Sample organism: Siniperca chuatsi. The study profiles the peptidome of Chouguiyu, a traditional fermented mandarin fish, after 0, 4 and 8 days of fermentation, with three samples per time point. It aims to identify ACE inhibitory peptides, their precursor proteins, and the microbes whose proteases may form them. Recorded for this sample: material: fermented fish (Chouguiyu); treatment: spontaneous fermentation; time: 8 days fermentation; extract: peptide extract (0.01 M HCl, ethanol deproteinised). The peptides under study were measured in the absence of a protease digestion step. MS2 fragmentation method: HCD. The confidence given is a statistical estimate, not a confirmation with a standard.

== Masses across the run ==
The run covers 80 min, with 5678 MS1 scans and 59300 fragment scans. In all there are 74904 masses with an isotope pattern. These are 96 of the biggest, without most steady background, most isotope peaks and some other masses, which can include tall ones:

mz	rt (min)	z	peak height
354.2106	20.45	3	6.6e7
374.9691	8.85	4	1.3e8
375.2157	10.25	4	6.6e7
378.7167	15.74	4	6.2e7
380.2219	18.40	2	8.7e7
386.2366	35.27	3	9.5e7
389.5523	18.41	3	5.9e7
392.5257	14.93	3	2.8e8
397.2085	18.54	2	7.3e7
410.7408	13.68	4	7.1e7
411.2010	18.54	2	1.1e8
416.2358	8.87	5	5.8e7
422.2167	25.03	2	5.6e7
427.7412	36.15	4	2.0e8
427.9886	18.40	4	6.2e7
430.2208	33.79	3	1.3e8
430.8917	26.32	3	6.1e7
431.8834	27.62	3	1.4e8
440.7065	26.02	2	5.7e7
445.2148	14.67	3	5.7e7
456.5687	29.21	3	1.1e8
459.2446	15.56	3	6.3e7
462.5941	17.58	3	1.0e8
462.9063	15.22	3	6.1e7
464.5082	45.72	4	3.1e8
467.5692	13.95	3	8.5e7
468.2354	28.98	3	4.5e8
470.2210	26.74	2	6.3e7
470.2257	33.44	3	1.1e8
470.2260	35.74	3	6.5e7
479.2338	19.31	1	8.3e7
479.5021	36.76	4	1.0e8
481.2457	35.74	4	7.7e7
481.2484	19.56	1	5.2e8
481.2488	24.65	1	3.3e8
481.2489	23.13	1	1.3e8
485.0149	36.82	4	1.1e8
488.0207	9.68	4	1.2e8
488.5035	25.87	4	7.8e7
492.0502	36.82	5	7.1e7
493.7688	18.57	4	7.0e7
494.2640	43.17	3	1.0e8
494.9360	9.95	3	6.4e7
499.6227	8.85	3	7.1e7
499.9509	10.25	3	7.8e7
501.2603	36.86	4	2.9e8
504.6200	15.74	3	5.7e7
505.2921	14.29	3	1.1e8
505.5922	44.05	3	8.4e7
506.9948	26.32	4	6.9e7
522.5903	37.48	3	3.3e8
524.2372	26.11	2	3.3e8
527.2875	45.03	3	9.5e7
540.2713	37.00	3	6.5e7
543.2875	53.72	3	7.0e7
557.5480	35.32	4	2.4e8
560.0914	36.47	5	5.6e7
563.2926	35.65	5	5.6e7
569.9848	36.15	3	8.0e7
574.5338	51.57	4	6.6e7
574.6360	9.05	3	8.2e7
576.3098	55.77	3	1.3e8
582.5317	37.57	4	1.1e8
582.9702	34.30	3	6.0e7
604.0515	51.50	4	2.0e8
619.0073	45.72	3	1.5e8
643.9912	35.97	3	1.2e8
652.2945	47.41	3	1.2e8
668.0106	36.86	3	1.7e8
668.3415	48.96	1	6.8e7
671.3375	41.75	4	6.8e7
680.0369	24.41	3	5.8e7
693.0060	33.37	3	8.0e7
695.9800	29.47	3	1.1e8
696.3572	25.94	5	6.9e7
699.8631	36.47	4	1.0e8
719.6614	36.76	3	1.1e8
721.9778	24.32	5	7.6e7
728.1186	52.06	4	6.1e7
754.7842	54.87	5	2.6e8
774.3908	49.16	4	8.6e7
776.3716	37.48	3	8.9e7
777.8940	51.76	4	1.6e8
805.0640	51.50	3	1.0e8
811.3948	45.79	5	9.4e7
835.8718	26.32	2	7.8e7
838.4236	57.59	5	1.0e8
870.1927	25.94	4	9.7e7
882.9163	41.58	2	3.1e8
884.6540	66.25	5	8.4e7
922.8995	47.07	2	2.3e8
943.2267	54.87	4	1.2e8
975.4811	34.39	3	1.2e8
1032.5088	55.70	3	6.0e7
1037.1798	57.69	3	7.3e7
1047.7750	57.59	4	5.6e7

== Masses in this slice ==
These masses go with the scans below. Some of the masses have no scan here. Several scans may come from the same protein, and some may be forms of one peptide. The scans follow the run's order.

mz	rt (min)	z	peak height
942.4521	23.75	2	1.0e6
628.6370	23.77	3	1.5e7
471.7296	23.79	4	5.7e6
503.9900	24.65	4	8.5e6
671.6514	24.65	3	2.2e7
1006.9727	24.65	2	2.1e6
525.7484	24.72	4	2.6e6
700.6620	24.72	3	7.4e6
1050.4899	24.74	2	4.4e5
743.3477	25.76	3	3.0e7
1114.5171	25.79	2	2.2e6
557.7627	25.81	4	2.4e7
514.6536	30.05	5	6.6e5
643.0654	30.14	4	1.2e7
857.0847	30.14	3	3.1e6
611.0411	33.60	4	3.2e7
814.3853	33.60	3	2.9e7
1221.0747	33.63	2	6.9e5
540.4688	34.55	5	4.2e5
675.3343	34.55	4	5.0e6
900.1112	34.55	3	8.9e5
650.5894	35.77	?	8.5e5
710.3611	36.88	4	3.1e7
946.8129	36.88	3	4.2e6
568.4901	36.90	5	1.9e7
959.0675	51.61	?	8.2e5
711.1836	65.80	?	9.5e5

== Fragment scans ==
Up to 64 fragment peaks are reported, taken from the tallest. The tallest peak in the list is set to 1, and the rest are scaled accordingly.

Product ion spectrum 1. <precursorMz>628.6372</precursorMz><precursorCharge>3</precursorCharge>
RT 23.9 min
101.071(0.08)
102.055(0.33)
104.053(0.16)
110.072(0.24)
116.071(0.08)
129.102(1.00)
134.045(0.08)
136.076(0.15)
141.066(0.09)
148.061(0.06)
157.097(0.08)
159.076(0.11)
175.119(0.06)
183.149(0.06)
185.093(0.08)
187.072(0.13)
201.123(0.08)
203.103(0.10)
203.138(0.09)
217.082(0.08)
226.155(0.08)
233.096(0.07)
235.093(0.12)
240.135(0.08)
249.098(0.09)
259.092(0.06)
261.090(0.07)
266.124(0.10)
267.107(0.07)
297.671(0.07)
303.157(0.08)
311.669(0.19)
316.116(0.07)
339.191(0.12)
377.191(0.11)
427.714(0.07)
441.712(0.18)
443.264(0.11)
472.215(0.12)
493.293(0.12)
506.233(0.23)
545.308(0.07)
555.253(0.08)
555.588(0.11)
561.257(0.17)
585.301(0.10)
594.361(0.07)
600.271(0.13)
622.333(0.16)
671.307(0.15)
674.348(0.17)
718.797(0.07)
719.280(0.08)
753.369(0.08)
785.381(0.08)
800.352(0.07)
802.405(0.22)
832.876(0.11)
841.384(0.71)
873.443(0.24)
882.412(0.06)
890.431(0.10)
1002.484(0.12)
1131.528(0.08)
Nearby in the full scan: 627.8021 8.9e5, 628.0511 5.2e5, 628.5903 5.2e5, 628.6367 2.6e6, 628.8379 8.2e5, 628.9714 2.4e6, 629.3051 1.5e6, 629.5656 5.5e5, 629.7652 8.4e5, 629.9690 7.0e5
Fragment assignments:
mz,ion
203.138,y2 +IA
545.308,y5 +RAD
674.348,y6 +E
802.405,y7 +Q
873.443,y8 +A
1002.484,y9 +E
1131.528,y10 +E
493.293,b4
622.333,b5 +E
311.669,b5^2
753.369,b6 +M
377.191,b6^2
882.412,b7 +E
441.712,b7^2
506.233,b8^2 +E
841.384,b14^2
785.381,y7-17
303.157,b5-17^2
832.876,b14-17^2
159.076,int(AD-28)
187.072,int(AD)
233.096,int(EM-28)
249.098,int(HE-18)
259.092,int(EE)
261.090,int(EM)
266.124,int(QH)
267.107,int(HE)
472.215,int(ERAD)
101.071,imm. Q
102.055,imm. E
104.053,imm. M
110.072,imm. H
Peptide matches: {"KVQHEMEEAQERADIA": "99%"}

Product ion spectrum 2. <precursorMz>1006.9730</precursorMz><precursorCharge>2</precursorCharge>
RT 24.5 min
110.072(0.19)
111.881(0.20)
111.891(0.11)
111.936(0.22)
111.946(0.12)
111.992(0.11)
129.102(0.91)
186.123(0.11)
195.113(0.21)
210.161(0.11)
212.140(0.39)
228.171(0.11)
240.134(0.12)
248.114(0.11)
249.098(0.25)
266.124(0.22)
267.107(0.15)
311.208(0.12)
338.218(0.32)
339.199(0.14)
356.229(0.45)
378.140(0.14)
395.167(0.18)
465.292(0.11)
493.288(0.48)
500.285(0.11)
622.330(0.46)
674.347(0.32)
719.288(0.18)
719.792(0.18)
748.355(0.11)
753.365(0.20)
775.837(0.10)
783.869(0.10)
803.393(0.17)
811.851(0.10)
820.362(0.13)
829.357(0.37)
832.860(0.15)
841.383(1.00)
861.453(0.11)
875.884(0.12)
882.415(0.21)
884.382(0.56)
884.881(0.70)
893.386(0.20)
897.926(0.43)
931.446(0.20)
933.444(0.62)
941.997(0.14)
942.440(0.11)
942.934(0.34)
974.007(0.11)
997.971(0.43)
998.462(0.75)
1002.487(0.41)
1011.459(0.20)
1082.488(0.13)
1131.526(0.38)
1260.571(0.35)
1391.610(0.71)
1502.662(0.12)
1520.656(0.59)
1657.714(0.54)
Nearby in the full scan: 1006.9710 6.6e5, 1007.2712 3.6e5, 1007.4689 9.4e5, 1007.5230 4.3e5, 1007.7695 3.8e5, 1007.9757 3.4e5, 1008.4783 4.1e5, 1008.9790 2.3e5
Compared with scan 1, the neutral mass is about 129.04 Da heavier. The peaks in common include scan 1's b4, b5, b6, b7 and b14^2. Moved by the same mass: scan 1's y5 to 674.347 (y6 here), y6 to 803.393 (y7 here), y7 to 931.446 (y8 here), y8 to 1002.487 (y9 here), y9 to 1131.526 (y10 here).
Fragment assignments:
mz,ion
674.347,y6
803.393,y7 +E
931.446,y8 +Q
1002.487,y9 +A
1131.526,y10 +E
1260.571,y11 +E
1391.610,y12 +M
1520.656,y13 +E
1657.714,y14 +H
829.357,y14^2
893.386,y15^2 +Q
228.171,b2 +KV
356.229,b3 +Q
493.288,b4 +H
622.330,b5 +E
753.365,b6 +M
882.415,b7 +E
1011.459,b8 +E
1082.488,b9 +A
748.355,b12^2 +QER
783.869,b13^2 +A
841.383,b14^2 +D
897.926,b15^2 +I
933.444,b16^2 +A
820.362,y14-18^2
884.382,y15-18^2
884.881,y15-17^2
210.161,b2-18
338.218,b3-18
339.199,b3-17
465.292,a4
997.971,p-18^2
998.462,p-17^2
249.098,int(HE-18)
266.124,int(QH)
267.107,int(HE)
395.167,int(QHE)
110.072,imm. H
Peptide matches: {"KVQHEMEEAQERADIAE": "99%"}

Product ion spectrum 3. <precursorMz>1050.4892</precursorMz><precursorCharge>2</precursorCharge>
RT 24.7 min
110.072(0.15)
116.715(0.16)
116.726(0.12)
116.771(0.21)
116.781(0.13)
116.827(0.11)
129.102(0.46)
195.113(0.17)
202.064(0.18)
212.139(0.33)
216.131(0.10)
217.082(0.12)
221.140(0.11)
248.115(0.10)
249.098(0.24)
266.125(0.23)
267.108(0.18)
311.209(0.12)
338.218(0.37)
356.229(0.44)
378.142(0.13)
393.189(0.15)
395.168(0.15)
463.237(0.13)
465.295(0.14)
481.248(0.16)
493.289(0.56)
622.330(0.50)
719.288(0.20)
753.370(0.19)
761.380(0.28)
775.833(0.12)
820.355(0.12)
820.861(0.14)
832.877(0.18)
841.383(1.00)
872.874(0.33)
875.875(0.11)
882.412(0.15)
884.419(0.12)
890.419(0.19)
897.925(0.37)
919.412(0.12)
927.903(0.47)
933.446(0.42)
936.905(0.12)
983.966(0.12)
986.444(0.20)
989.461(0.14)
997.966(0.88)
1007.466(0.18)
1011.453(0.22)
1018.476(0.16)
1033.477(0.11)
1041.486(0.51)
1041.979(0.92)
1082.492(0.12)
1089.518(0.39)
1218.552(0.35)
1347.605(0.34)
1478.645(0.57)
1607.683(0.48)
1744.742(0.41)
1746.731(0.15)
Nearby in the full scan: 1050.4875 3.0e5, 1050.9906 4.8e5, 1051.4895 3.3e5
Compared with scan 2, this peptide measures about 87.03 Da heavier. Recurring here: scan 2's b5, b6, b7, b8, b9, b14^2, b15^2 and b16^2. Shifted by that mass: scan 2's y6 to 761.380 (y7 here), y7 to 890.419 (y8 here), y8 to 1018.476 (y9 here), y9 to 1089.518 (y10 here), y10 to 1218.552 (y11 here).
Fragment assignments:
mz,ion
761.380,y7
890.419,y8 +E
1018.476,y9 +Q
1089.518,y10 +A
1218.552,y11 +E
1347.605,y12 +E
1478.645,y13 +M
1607.683,y14 +E
1744.742,y15 +H
872.874,y15^2
936.905,y16^2 +Q
986.444,y17^2 +V
356.229,b3 +KVQ
493.289,b4 +H
622.330,b5 +E
753.370,b6 +M
882.412,b7 +E
1011.453,b8 +E
1082.492,b9 +A
841.383,b14^2
897.925,b15^2 +I
933.446,b16^2 +A
997.966,b17^2 +E
217.082,y2-18
927.903,y16-18^2
338.218,b3-18
832.877,b14-17^2
989.461,b17-17^2
465.295,a4
1041.486,p-18^2
1041.979,p-17^2
249.098,int(HE-18)
266.125,int(QH)
267.108,int(HE)
395.168,int(QHE)
110.072,imm. H
Peptide matches: {"KVQHEMEEAQERADIAES": "99%"}

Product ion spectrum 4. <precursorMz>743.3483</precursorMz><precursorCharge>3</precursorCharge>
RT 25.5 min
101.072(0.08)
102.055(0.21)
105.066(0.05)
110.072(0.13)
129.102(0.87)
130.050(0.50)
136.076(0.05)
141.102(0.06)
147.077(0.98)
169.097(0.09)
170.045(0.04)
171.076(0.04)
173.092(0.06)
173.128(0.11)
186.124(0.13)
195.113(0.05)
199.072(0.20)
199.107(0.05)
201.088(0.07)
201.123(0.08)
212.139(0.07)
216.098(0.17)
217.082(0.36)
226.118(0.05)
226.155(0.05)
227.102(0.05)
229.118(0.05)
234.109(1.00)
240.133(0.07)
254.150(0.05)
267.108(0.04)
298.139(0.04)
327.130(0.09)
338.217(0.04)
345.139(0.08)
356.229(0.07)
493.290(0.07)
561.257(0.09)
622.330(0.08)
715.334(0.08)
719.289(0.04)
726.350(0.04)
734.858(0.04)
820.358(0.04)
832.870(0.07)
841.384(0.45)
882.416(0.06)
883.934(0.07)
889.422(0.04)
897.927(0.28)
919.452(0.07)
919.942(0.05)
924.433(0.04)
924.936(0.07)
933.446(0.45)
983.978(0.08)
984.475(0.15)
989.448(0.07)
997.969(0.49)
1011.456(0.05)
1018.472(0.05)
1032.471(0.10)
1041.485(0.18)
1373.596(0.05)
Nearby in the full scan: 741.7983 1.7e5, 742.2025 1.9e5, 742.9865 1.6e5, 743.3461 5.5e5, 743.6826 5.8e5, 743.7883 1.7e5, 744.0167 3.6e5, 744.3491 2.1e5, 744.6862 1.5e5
Relative to scan 3, the neutral mass is about 128.06 Da heavier. Recurring here: scan 3's b4, b5, b7, b8, b14^2, b15^2, b16^2 and b17^2. Moved by the same mass: scan 3's y8 to 1018.472 (y9 here).
Fragment assignments:
mz,ion
147.077,y1 +Q
234.109,y2 +S
1018.472,y9
356.229,b3 +KVQ
493.290,b4 +H
622.330,b5 +E
882.416,b7 +ME
1011.456,b8 +E
841.384,b14^2
897.927,b15^2 +I
933.446,b16^2 +A
997.969,b17^2 +E
1041.485,b18^2 +S
130.050,y1-17
216.098,y2-18
217.082,y2-17
345.139,y3-18
338.217,b3-18
832.870,b14-17^2
924.433,b16-18^2
924.936,b16-17^2
989.448,b17-17^2
1032.471,b18-18^2
173.092,int(EA-28)
201.088,int(EA)
201.123,int(DI-28)
229.118,int(DI)
267.108,int(HE)
101.072,imm. Q
102.055,imm. E
110.072,imm. H
Peptide matches: {"KVQHEMEEAQERADIAESQ": "99%"}

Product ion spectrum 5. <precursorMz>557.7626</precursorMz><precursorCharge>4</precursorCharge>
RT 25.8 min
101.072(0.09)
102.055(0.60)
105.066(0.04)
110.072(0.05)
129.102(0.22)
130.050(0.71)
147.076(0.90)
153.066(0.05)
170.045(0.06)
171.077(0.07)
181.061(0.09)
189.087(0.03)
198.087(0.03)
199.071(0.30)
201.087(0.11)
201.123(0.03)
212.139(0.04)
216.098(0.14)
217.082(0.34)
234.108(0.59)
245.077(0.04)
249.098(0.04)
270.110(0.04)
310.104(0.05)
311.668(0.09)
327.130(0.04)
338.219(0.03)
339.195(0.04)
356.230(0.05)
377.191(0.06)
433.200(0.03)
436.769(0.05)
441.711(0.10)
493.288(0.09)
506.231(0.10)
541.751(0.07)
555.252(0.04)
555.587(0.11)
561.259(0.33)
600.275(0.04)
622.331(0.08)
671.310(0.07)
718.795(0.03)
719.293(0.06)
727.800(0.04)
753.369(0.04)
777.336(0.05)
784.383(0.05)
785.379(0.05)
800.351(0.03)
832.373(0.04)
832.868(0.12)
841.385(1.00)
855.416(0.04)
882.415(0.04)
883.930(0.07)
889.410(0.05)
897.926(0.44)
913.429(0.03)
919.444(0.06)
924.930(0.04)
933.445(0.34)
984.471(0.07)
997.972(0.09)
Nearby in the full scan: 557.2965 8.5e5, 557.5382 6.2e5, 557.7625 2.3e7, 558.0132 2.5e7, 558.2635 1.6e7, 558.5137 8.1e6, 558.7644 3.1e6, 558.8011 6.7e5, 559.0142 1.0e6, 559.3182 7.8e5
The same neutral mass as scan 4, at another charge and at about the same time. Recurring here: that scan's b5, b7, b14^2, b15^2, b16^2, b17^2, y1 and y2.
Fragment assignments:
mz,ion
147.076,y1 +Q
234.108,y2 +S
356.230,b3 +KVQ
493.288,b4 +H
622.331,b5 +E
311.668,b5^2
753.369,b6 +M
377.191,b6^2
882.415,b7 +E
441.711,b7^2
506.231,b8^2 +E
541.751,b9^2 +A
841.385,b14^2
561.259,b14^3
897.926,b15^2 +I
933.445,b16^2 +A
997.972,b17^2 +E
130.050,y1-17
216.098,y2-18
217.082,y2-17
338.219,b3-18
433.200,b7-17^2
832.373,b14-18^2
832.868,b14-17^2
889.410,b15-17^2
924.930,b16-17^2
201.087,int(EA)
101.072,imm. Q
102.055,imm. E
110.072,imm. H
Peptide matches: {"KVQHEMEEAQERADIAESQ": "99%"}

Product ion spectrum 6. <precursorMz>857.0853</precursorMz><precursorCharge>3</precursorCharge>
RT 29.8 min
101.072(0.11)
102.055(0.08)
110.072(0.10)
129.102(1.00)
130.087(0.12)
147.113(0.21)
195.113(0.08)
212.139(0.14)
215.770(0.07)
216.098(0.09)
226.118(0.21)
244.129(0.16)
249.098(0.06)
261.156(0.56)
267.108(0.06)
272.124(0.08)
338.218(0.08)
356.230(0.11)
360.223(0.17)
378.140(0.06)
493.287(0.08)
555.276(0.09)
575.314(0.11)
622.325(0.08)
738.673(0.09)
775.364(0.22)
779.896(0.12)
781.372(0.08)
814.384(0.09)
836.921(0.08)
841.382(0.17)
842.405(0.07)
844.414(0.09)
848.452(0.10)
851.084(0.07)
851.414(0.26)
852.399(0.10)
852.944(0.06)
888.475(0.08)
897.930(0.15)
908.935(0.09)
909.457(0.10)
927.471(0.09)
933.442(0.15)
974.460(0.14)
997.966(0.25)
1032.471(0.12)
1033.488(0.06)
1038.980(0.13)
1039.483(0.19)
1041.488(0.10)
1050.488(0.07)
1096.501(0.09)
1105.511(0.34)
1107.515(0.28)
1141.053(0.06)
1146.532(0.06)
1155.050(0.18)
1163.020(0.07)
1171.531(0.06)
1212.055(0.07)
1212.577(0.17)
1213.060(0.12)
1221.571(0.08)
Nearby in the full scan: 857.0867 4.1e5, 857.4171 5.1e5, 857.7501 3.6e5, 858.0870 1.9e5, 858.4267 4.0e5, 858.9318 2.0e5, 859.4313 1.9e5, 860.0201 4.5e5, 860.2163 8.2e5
Against scan 4, this peptide measures about 341.21 Da heavier. Shared peaks include that scan's b3, b4, b5, b14^2, b15^2, b16^2, b17^2 and b18^2. Shifted by that mass: that scan's y2 to 575.314 (y5 here).
Fragment assignments:
mz,ion
147.113,y1 +K
261.156,y2 +N
360.223,y3 +V
575.314,y5 +SQ
888.475,y8 +IAE
779.896,y14^2
844.414,y15^2 +E
908.935,y16^2 +E
974.460,y17^2 +M
1038.980,y18^2 +E
1107.515,y19^2 +H
738.673,y19^3
1171.531,y20^2 +Q
814.384,y21^3 +V
356.230,b3 +KVQ
493.287,b4 +H
622.325,b5 +E
841.382,b14^2
897.930,b15^2 +I
933.442,b16^2 +A
997.966,b17^2 +E
1041.488,b18^2 +S
1105.511,b19^2 +Q
1155.050,b20^2 +V
1212.055,b21^2 +N
129.102,y1-18
130.087,y1-17
244.129,y2-17
1163.020,y20-17^2
1212.577,y21-17^2
338.218,b3-18
775.364,b13-17^2
1032.471,b18-18^2
1096.501,b19-18^2
1146.532,b20-17^2
851.084,p-18^3
851.414,p-17^3
216.098,int(SQ)
249.098,int(HE-18)
267.108,int(HE)
101.072,imm. Q
102.055,imm. E
110.072,imm. H
1039.483,y18^2 M+1
Peptide matches: {"KVQHEMEEAQERADIAESQVNK": "99%"}

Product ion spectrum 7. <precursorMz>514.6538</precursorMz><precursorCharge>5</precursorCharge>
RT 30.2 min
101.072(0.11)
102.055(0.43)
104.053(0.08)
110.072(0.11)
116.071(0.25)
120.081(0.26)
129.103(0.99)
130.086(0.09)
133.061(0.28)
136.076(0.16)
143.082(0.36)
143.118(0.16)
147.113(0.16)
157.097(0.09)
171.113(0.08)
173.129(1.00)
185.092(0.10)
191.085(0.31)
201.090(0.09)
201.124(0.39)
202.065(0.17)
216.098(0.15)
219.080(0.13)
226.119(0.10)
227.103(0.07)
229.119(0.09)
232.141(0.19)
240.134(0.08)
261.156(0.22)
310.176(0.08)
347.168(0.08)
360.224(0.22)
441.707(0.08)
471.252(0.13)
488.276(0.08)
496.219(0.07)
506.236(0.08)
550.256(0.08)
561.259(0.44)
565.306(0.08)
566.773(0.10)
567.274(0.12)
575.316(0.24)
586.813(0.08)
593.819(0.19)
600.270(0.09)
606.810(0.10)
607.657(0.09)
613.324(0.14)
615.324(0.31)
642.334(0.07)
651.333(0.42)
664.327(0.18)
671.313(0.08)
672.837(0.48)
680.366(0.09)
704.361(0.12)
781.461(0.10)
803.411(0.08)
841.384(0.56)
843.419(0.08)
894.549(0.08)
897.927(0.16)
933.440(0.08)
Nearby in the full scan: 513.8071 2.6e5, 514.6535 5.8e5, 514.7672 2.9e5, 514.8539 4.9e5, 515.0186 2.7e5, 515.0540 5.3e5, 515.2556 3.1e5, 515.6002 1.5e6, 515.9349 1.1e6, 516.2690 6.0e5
The same neutral mass as scan 6, in a different charge state and at about the same time. Recurring here: scan 6's b14^2, b15^2, b16^2, y1, y2, y3 and y5.
Fragment assignments:
mz,ion
147.113,y1 +K
261.156,y2 +N
360.224,y3 +V
575.316,y5 +SQ
704.361,y6 +E
441.707,b7^2
506.236,b8^2 +E
841.384,b14^2
561.259,b14^3
897.927,b15^2 +I
933.440,b16^2 +A
129.103,y1-18
130.086,y1-17
471.252,y4-17
101.072,imm. Q
102.055,imm. E
104.053,imm. M
110.072,imm. H
Peptide matches: {"KVQHEMEEAQERADIAESQVNK": "90%"}

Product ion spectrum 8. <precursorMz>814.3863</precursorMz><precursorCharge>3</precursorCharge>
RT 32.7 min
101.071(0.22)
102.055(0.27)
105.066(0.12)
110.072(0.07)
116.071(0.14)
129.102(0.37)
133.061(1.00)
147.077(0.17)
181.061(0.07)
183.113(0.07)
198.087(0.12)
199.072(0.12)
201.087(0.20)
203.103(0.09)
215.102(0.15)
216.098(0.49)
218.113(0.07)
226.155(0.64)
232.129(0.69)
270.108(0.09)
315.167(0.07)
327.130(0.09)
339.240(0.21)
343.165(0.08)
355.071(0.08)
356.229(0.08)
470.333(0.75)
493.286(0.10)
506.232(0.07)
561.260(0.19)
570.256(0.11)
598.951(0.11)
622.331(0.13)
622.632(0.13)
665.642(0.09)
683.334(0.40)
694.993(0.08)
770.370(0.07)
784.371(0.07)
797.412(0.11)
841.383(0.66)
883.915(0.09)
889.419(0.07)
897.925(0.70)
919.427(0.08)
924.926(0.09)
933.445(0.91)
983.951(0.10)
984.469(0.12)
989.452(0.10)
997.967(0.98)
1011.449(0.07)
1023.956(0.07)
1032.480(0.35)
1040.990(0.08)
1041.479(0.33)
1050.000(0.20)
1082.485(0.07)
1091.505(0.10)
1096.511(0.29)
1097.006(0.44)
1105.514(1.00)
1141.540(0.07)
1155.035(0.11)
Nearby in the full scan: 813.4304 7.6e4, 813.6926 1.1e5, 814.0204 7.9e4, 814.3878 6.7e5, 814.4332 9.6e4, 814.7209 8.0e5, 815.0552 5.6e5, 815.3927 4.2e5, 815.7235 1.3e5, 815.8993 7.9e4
Relative to scan 7, the neutral mass is about 128.10 Da lighter. Shared peaks include that scan's b8^2, b14^2, b15^2 and b16^2. Moved by the same mass: that scan's y2 to 133.061 (y1 here), y3 to 232.129 (y2 here).
Fragment assignments:
mz,ion
133.061,y1 +N
232.129,y2 +V
356.229,b3 +KVQ
493.286,b4 +H
622.331,b5 +E
1011.449,b8 +MEE
506.232,b8^2
1082.485,b9 +A
841.383,b14^2
897.925,b15^2 +I
933.445,b16^2 +A
997.967,b17^2 +E
1041.479,b18^2 +S
1105.514,b19^2 +Q
1155.035,b20^2 +V
215.102,y2-17
343.165,y3-17
889.419,b15-17^2
924.926,b16-17^2
989.452,b17-17^2
1032.480,b18-18^2
1096.511,b19-18^2
1097.006,b19-17^2
198.087,int(SQ-18)
201.087,int(EA)
216.098,int(SQ)
315.167,int(SQV)
101.071,imm. Q
102.055,imm. E
110.072,imm. H
Peptide matches: {"KVQHEMEEAQERADIAESQVN": "99%"}

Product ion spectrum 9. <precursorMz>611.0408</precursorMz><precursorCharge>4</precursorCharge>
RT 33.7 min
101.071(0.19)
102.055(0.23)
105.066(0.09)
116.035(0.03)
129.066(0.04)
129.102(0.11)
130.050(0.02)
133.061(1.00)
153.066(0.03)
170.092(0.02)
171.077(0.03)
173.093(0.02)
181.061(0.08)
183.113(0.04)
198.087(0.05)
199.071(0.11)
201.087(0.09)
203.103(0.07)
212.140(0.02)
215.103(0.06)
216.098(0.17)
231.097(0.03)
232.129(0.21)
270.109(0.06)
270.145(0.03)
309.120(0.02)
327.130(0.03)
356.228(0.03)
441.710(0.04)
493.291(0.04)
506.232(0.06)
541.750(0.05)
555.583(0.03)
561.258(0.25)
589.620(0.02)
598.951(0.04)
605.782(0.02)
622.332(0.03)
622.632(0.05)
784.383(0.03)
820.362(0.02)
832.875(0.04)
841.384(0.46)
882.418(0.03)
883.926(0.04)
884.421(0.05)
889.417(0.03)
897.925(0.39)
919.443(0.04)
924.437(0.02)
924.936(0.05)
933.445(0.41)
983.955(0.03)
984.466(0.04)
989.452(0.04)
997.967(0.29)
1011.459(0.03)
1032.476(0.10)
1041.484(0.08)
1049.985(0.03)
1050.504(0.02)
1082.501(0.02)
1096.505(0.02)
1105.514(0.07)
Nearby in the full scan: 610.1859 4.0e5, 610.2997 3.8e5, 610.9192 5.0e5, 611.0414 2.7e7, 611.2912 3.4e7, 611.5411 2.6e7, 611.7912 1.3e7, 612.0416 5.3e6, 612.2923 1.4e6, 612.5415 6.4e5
Same neutral mass as scan 8, in a different charge state. Shared peaks include scan 8's b14^2, b15^2, b16^2, b17^2, b18^2, b19^2, y1 and y2.
Fragment assignments:
mz,ion
133.061,y1 +N
232.129,y2 +V
356.228,b3 +KVQ
493.291,b4 +H
622.332,b5 +E
882.418,b7 +ME
441.710,b7^2
1011.459,b8 +E
506.232,b8^2
1082.501,b9 +A
541.750,b9^2
605.782,b10^2 +Q
841.384,b14^2
561.258,b14^3
897.925,b15^2 +I
598.951,b15^3
933.445,b16^2 +A
622.632,b16^3
997.967,b17^2 +E
1041.484,b18^2 +S
1105.514,b19^2 +Q
116.035,y1-17
215.103,y2-17
832.875,b14-17^2
889.417,b15-17^2
924.437,b16-18^2
924.936,b16-17^2
989.452,b17-17^2
1032.476,b18-18^2
1096.505,b19-18^2
173.093,int(EA-28)
198.087,int(SQ-18)
201.087,int(EA)
216.098,int(SQ)
101.071,imm. Q
102.055,imm. E
Peptide matches: {"KVQHEMEEAQERADIAESQVN": "99%"}

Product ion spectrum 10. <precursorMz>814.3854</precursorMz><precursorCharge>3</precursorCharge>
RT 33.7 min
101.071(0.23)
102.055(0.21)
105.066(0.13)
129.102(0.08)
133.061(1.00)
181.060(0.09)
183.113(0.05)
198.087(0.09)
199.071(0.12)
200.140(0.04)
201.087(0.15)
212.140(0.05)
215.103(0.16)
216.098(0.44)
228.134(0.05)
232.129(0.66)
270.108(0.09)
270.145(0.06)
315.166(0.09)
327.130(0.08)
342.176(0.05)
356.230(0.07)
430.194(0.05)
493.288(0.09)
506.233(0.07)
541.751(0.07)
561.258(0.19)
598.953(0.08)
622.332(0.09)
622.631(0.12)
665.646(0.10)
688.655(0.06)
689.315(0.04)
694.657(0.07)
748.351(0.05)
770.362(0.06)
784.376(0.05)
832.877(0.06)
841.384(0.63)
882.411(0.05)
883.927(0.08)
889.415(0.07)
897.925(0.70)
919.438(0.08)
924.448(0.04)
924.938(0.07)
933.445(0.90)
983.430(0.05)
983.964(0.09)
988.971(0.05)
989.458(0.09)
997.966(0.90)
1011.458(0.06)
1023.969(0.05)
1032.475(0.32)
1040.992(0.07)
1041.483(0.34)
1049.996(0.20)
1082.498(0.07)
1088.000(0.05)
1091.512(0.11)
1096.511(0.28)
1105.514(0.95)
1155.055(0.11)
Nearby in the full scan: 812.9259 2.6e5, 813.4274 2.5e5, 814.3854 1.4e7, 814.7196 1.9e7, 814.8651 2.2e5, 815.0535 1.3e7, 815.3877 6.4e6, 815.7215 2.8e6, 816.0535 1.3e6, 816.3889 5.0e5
The same neutral mass as scan 9, at another charge and at about the same time. Recurring here: scan 9's b14^2, b15^2, b16^2, b17^2, b18^2, b19^2, y1 and y2.
Fragment assignments:
mz,ion
133.061,y1 +N
232.129,y2 +V
356.230,b3 +KVQ
493.288,b4 +H
622.332,b5 +E
882.411,b7 +ME
1011.458,b8 +E
506.233,b8^2
1082.498,b9 +A
541.751,b9^2
748.351,b12^2 +QER
841.384,b14^2 +AD
897.925,b15^2 +I
933.445,b16^2 +A
997.966,b17^2 +E
1041.483,b18^2 +S
1105.514,b19^2 +Q
1155.055,b20^2 +V
215.103,y2-17
342.176,y3-18
430.194,y4-17
832.877,b14-17^2
889.415,b15-17^2
924.448,b16-18^2
924.938,b16-17^2
989.458,b17-17^2
1032.475,b18-18^2
1096.511,b19-18^2
198.087,int(SQ-18)
200.140,int(VQ-28)
201.087,int(EA)
216.098,int(SQ)
228.134,int(VQ)
315.166,int(SQV)
101.071,imm. Q
102.055,imm. E
Peptide matches: {"KVQHEMEEAQERADIAESQVN": "99%"}

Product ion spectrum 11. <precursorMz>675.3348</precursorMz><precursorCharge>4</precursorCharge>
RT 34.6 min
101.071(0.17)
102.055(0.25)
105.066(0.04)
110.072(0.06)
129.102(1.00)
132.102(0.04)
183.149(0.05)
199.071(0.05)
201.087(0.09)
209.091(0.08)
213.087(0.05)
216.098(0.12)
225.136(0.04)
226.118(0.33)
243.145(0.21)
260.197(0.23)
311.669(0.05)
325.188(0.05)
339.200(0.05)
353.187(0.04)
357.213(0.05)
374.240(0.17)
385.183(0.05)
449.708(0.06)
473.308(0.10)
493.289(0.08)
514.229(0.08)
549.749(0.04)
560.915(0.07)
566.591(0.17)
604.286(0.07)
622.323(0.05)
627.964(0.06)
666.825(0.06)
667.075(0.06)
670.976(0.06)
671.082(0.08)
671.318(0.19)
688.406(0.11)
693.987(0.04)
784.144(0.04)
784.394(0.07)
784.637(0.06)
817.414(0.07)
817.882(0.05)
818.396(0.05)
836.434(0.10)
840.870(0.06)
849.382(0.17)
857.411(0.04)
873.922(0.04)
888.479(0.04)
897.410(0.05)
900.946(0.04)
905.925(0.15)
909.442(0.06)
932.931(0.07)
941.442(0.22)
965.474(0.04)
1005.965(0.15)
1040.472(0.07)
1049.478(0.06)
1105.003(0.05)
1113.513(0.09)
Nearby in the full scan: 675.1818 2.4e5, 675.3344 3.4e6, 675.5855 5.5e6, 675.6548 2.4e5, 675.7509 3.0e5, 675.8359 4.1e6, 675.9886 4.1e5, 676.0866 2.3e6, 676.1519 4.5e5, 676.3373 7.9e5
Compared with scan 6, this peptide measures about 129.08 Da heavier. Shared peaks include scan 6's b4. Moved by the same mass, divided by the ion's charge: that scan's b14^2 to 905.925 (b15^2 here), y21^3 to 857.411 (y22^3 here).
Fragment assignments:
mz,ion
132.102,y1 +L
260.197,y2 +K
374.240,y3 +N
473.308,y4 +V
888.479,y8
836.434,y15^2
965.474,y17^2 +EE
857.411,y22^3
493.289,b4
311.669,b5^2 +E
385.183,b6^2 +M(ox)
449.708,b7^2 +E
514.229,b8^2 +E
549.749,b9^2 +A
849.382,b14^2
566.591,b14^3
905.925,b15^2 +I
604.286,b15^3
941.442,b16^2 +A
627.964,b16^3
1005.965,b17^2 +E
670.976,b17^3
1049.478,b18^2 +S
1113.513,b19^2 +Q
357.213,y3-17
339.200,b3-17
840.870,b14-17^2
897.410,b15-17^2
932.931,b16-17^2
1040.472,b18-18^2
1105.003,b19-17^2
671.082,p-17^4
201.087,int(EA)
216.098,int(SQ)
243.145,int(NK)
101.071,imm. Q
102.055,imm. E
110.072,imm. H
Peptide matches: {"KVQHEM(ox)EEAQERADIAESQVNKL": "99%"}

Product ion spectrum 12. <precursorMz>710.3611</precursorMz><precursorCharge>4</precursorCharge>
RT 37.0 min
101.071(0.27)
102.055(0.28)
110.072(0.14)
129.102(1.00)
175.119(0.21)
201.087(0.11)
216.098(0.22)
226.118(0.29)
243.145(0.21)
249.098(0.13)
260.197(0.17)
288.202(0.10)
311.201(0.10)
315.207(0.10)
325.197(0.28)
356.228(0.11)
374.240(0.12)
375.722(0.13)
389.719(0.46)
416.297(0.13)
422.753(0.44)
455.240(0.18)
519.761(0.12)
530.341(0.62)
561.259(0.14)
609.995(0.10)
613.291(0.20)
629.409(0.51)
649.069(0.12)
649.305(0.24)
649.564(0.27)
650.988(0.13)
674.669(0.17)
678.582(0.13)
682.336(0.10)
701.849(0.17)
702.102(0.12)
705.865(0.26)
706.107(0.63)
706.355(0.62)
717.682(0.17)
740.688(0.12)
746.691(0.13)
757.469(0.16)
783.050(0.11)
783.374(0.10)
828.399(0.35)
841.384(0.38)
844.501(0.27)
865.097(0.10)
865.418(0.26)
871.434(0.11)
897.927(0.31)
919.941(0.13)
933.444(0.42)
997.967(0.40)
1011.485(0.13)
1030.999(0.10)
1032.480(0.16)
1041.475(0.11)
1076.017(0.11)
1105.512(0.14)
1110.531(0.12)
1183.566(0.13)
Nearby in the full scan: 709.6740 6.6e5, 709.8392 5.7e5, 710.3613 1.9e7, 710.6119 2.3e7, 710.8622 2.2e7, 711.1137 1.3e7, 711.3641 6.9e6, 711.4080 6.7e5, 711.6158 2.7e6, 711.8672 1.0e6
Relative to scan 6, this peptide measures about 269.18 Da heavier. Shared peaks include scan 6's b3, b14^2, b15^2, b16^2, b17^2, b18^2 and b19^2. Moved by the same mass, divided by the ion's charge: that scan's y1 to 416.297 (y3 here), y2 to 530.341 (y4 here), y3 to 629.409 (y5 here), y5 to 844.501 (y7 here), y19^3 to 828.399 (y21^3 here).
Fragment assignments:
mz,ion
175.119,y1 +R
288.202,y2 +L
416.297,y3 +K
530.341,y4 +N
629.409,y5 +V
315.207,y5^2
757.469,y6 +Q
844.501,y7 +S
422.753,y7^2
609.995,y16^3
828.399,y21^3
356.228,b3 +KVQ
841.384,b14^2
561.259,b14^3
897.927,b15^2 +I
933.444,b16^2 +A
997.967,b17^2 +E
1041.475,b18^2 +S
1105.512,b19^2 +Q
1032.480,b18-18^2
705.865,p-18^4
706.107,p-17^4
201.087,int(EA)
216.098,int(SQ)
243.145,int(NK)
101.071,imm. Q
102.055,imm. E
110.072,imm. H
706.355,p-17^4 M+1
Peptide matches: {"KVQHEMEEAQERADIAESQVNKLR": "99%"}

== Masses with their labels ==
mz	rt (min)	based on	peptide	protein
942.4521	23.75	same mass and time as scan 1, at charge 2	KVQHEMEEAQERADIA	Fast skeletal muscle myosin heavy chain isoform 3 (G0YU50)
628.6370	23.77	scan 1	KVQHEMEEAQERADIA	Fast skeletal muscle myosin heavy chain isoform 3 (G0YU50)
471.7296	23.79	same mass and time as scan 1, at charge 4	KVQHEMEEAQERADIA	Fast skeletal muscle myosin heavy chain isoform 3 (G0YU50)
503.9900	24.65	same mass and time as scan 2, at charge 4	KVQHEMEEAQERADIAE	Fast skeletal muscle myosin heavy chain isoform 3 (G0YU50)
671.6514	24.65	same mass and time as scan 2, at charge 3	KVQHEMEEAQERADIAE	Fast skeletal muscle myosin heavy chain isoform 3 (G0YU50)
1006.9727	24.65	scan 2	KVQHEMEEAQERADIAE	Fast skeletal muscle myosin heavy chain isoform 3 (G0YU50)
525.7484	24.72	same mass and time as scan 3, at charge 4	KVQHEMEEAQERADIAES	Fast skeletal muscle myosin heavy chain isoform 3 (G0YU50)
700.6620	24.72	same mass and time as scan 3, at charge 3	KVQHEMEEAQERADIAES	Fast skeletal muscle myosin heavy chain isoform 3 (G0YU50)
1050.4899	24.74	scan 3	KVQHEMEEAQERADIAES	Fast skeletal muscle myosin heavy chain isoform 3 (G0YU50)
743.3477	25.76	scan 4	KVQHEMEEAQERADIAESQ	Fast skeletal muscle myosin heavy chain isoform 3 (G0YU50)
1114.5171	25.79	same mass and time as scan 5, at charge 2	KVQHEMEEAQERADIAESQ	Fast skeletal muscle myosin heavy chain isoform 3 (G0YU50)
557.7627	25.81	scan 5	KVQHEMEEAQERADIAESQ	Fast skeletal muscle myosin heavy chain isoform 3 (G0YU50)
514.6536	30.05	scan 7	KVQHEMEEAQERADIAESQVNK	Fast skeletal muscle myosin heavy chain isoform 3 (G0YU50)
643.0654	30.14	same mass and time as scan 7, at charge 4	KVQHEMEEAQERADIAESQVNK	Fast skeletal muscle myosin heavy chain isoform 3 (G0YU50)
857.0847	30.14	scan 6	KVQHEMEEAQERADIAESQVNK	Fast skeletal muscle myosin heavy chain isoform 3 (G0YU50)
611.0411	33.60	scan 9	KVQHEMEEAQERADIAESQVN	Fast skeletal muscle myosin heavy chain isoform 3 (G0YU50)
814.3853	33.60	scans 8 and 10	KVQHEMEEAQERADIAESQVN	Fast skeletal muscle myosin heavy chain isoform 3 (G0YU50)
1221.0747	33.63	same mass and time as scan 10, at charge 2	KVQHEMEEAQERADIAESQVN	Fast skeletal muscle myosin heavy chain isoform 3 (G0YU50)
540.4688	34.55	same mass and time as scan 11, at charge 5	KVQHEM(ox)EEAQERADIAESQVNKL	Fast skeletal muscle myosin heavy chain isoform 3 (G0YU50)
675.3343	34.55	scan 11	KVQHEM(ox)EEAQERADIAESQVNKL	Fast skeletal muscle myosin heavy chain isoform 3 (G0YU50)
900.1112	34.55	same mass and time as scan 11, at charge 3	KVQHEM(ox)EEAQERADIAESQVNKL	Fast skeletal muscle myosin heavy chain isoform 3 (G0YU50)
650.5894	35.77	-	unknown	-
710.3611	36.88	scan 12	KVQHEMEEAQERADIAESQVNKLR	Fast skeletal muscle myosin heavy chain isoform 3 (G0YU50)
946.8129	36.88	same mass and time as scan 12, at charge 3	KVQHEMEEAQERADIAESQVNKLR	Fast skeletal muscle myosin heavy chain isoform 3 (G0YU50)
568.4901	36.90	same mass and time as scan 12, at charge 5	KVQHEMEEAQERADIAESQVNKLR	Fast skeletal muscle myosin heavy chain isoform 3 (G0YU50)
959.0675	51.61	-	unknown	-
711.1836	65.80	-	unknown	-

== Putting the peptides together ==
- Scans 1, 2, 3, 4, 5, 6, 7, 8, 9, 10, 11 and 12: 8 peptides of Fast skeletal muscle myosin heavy chain isoform 3 (G0YU50, Siniperca chuatsi). These scans cover residues 1901-1924 of its 1937 residues.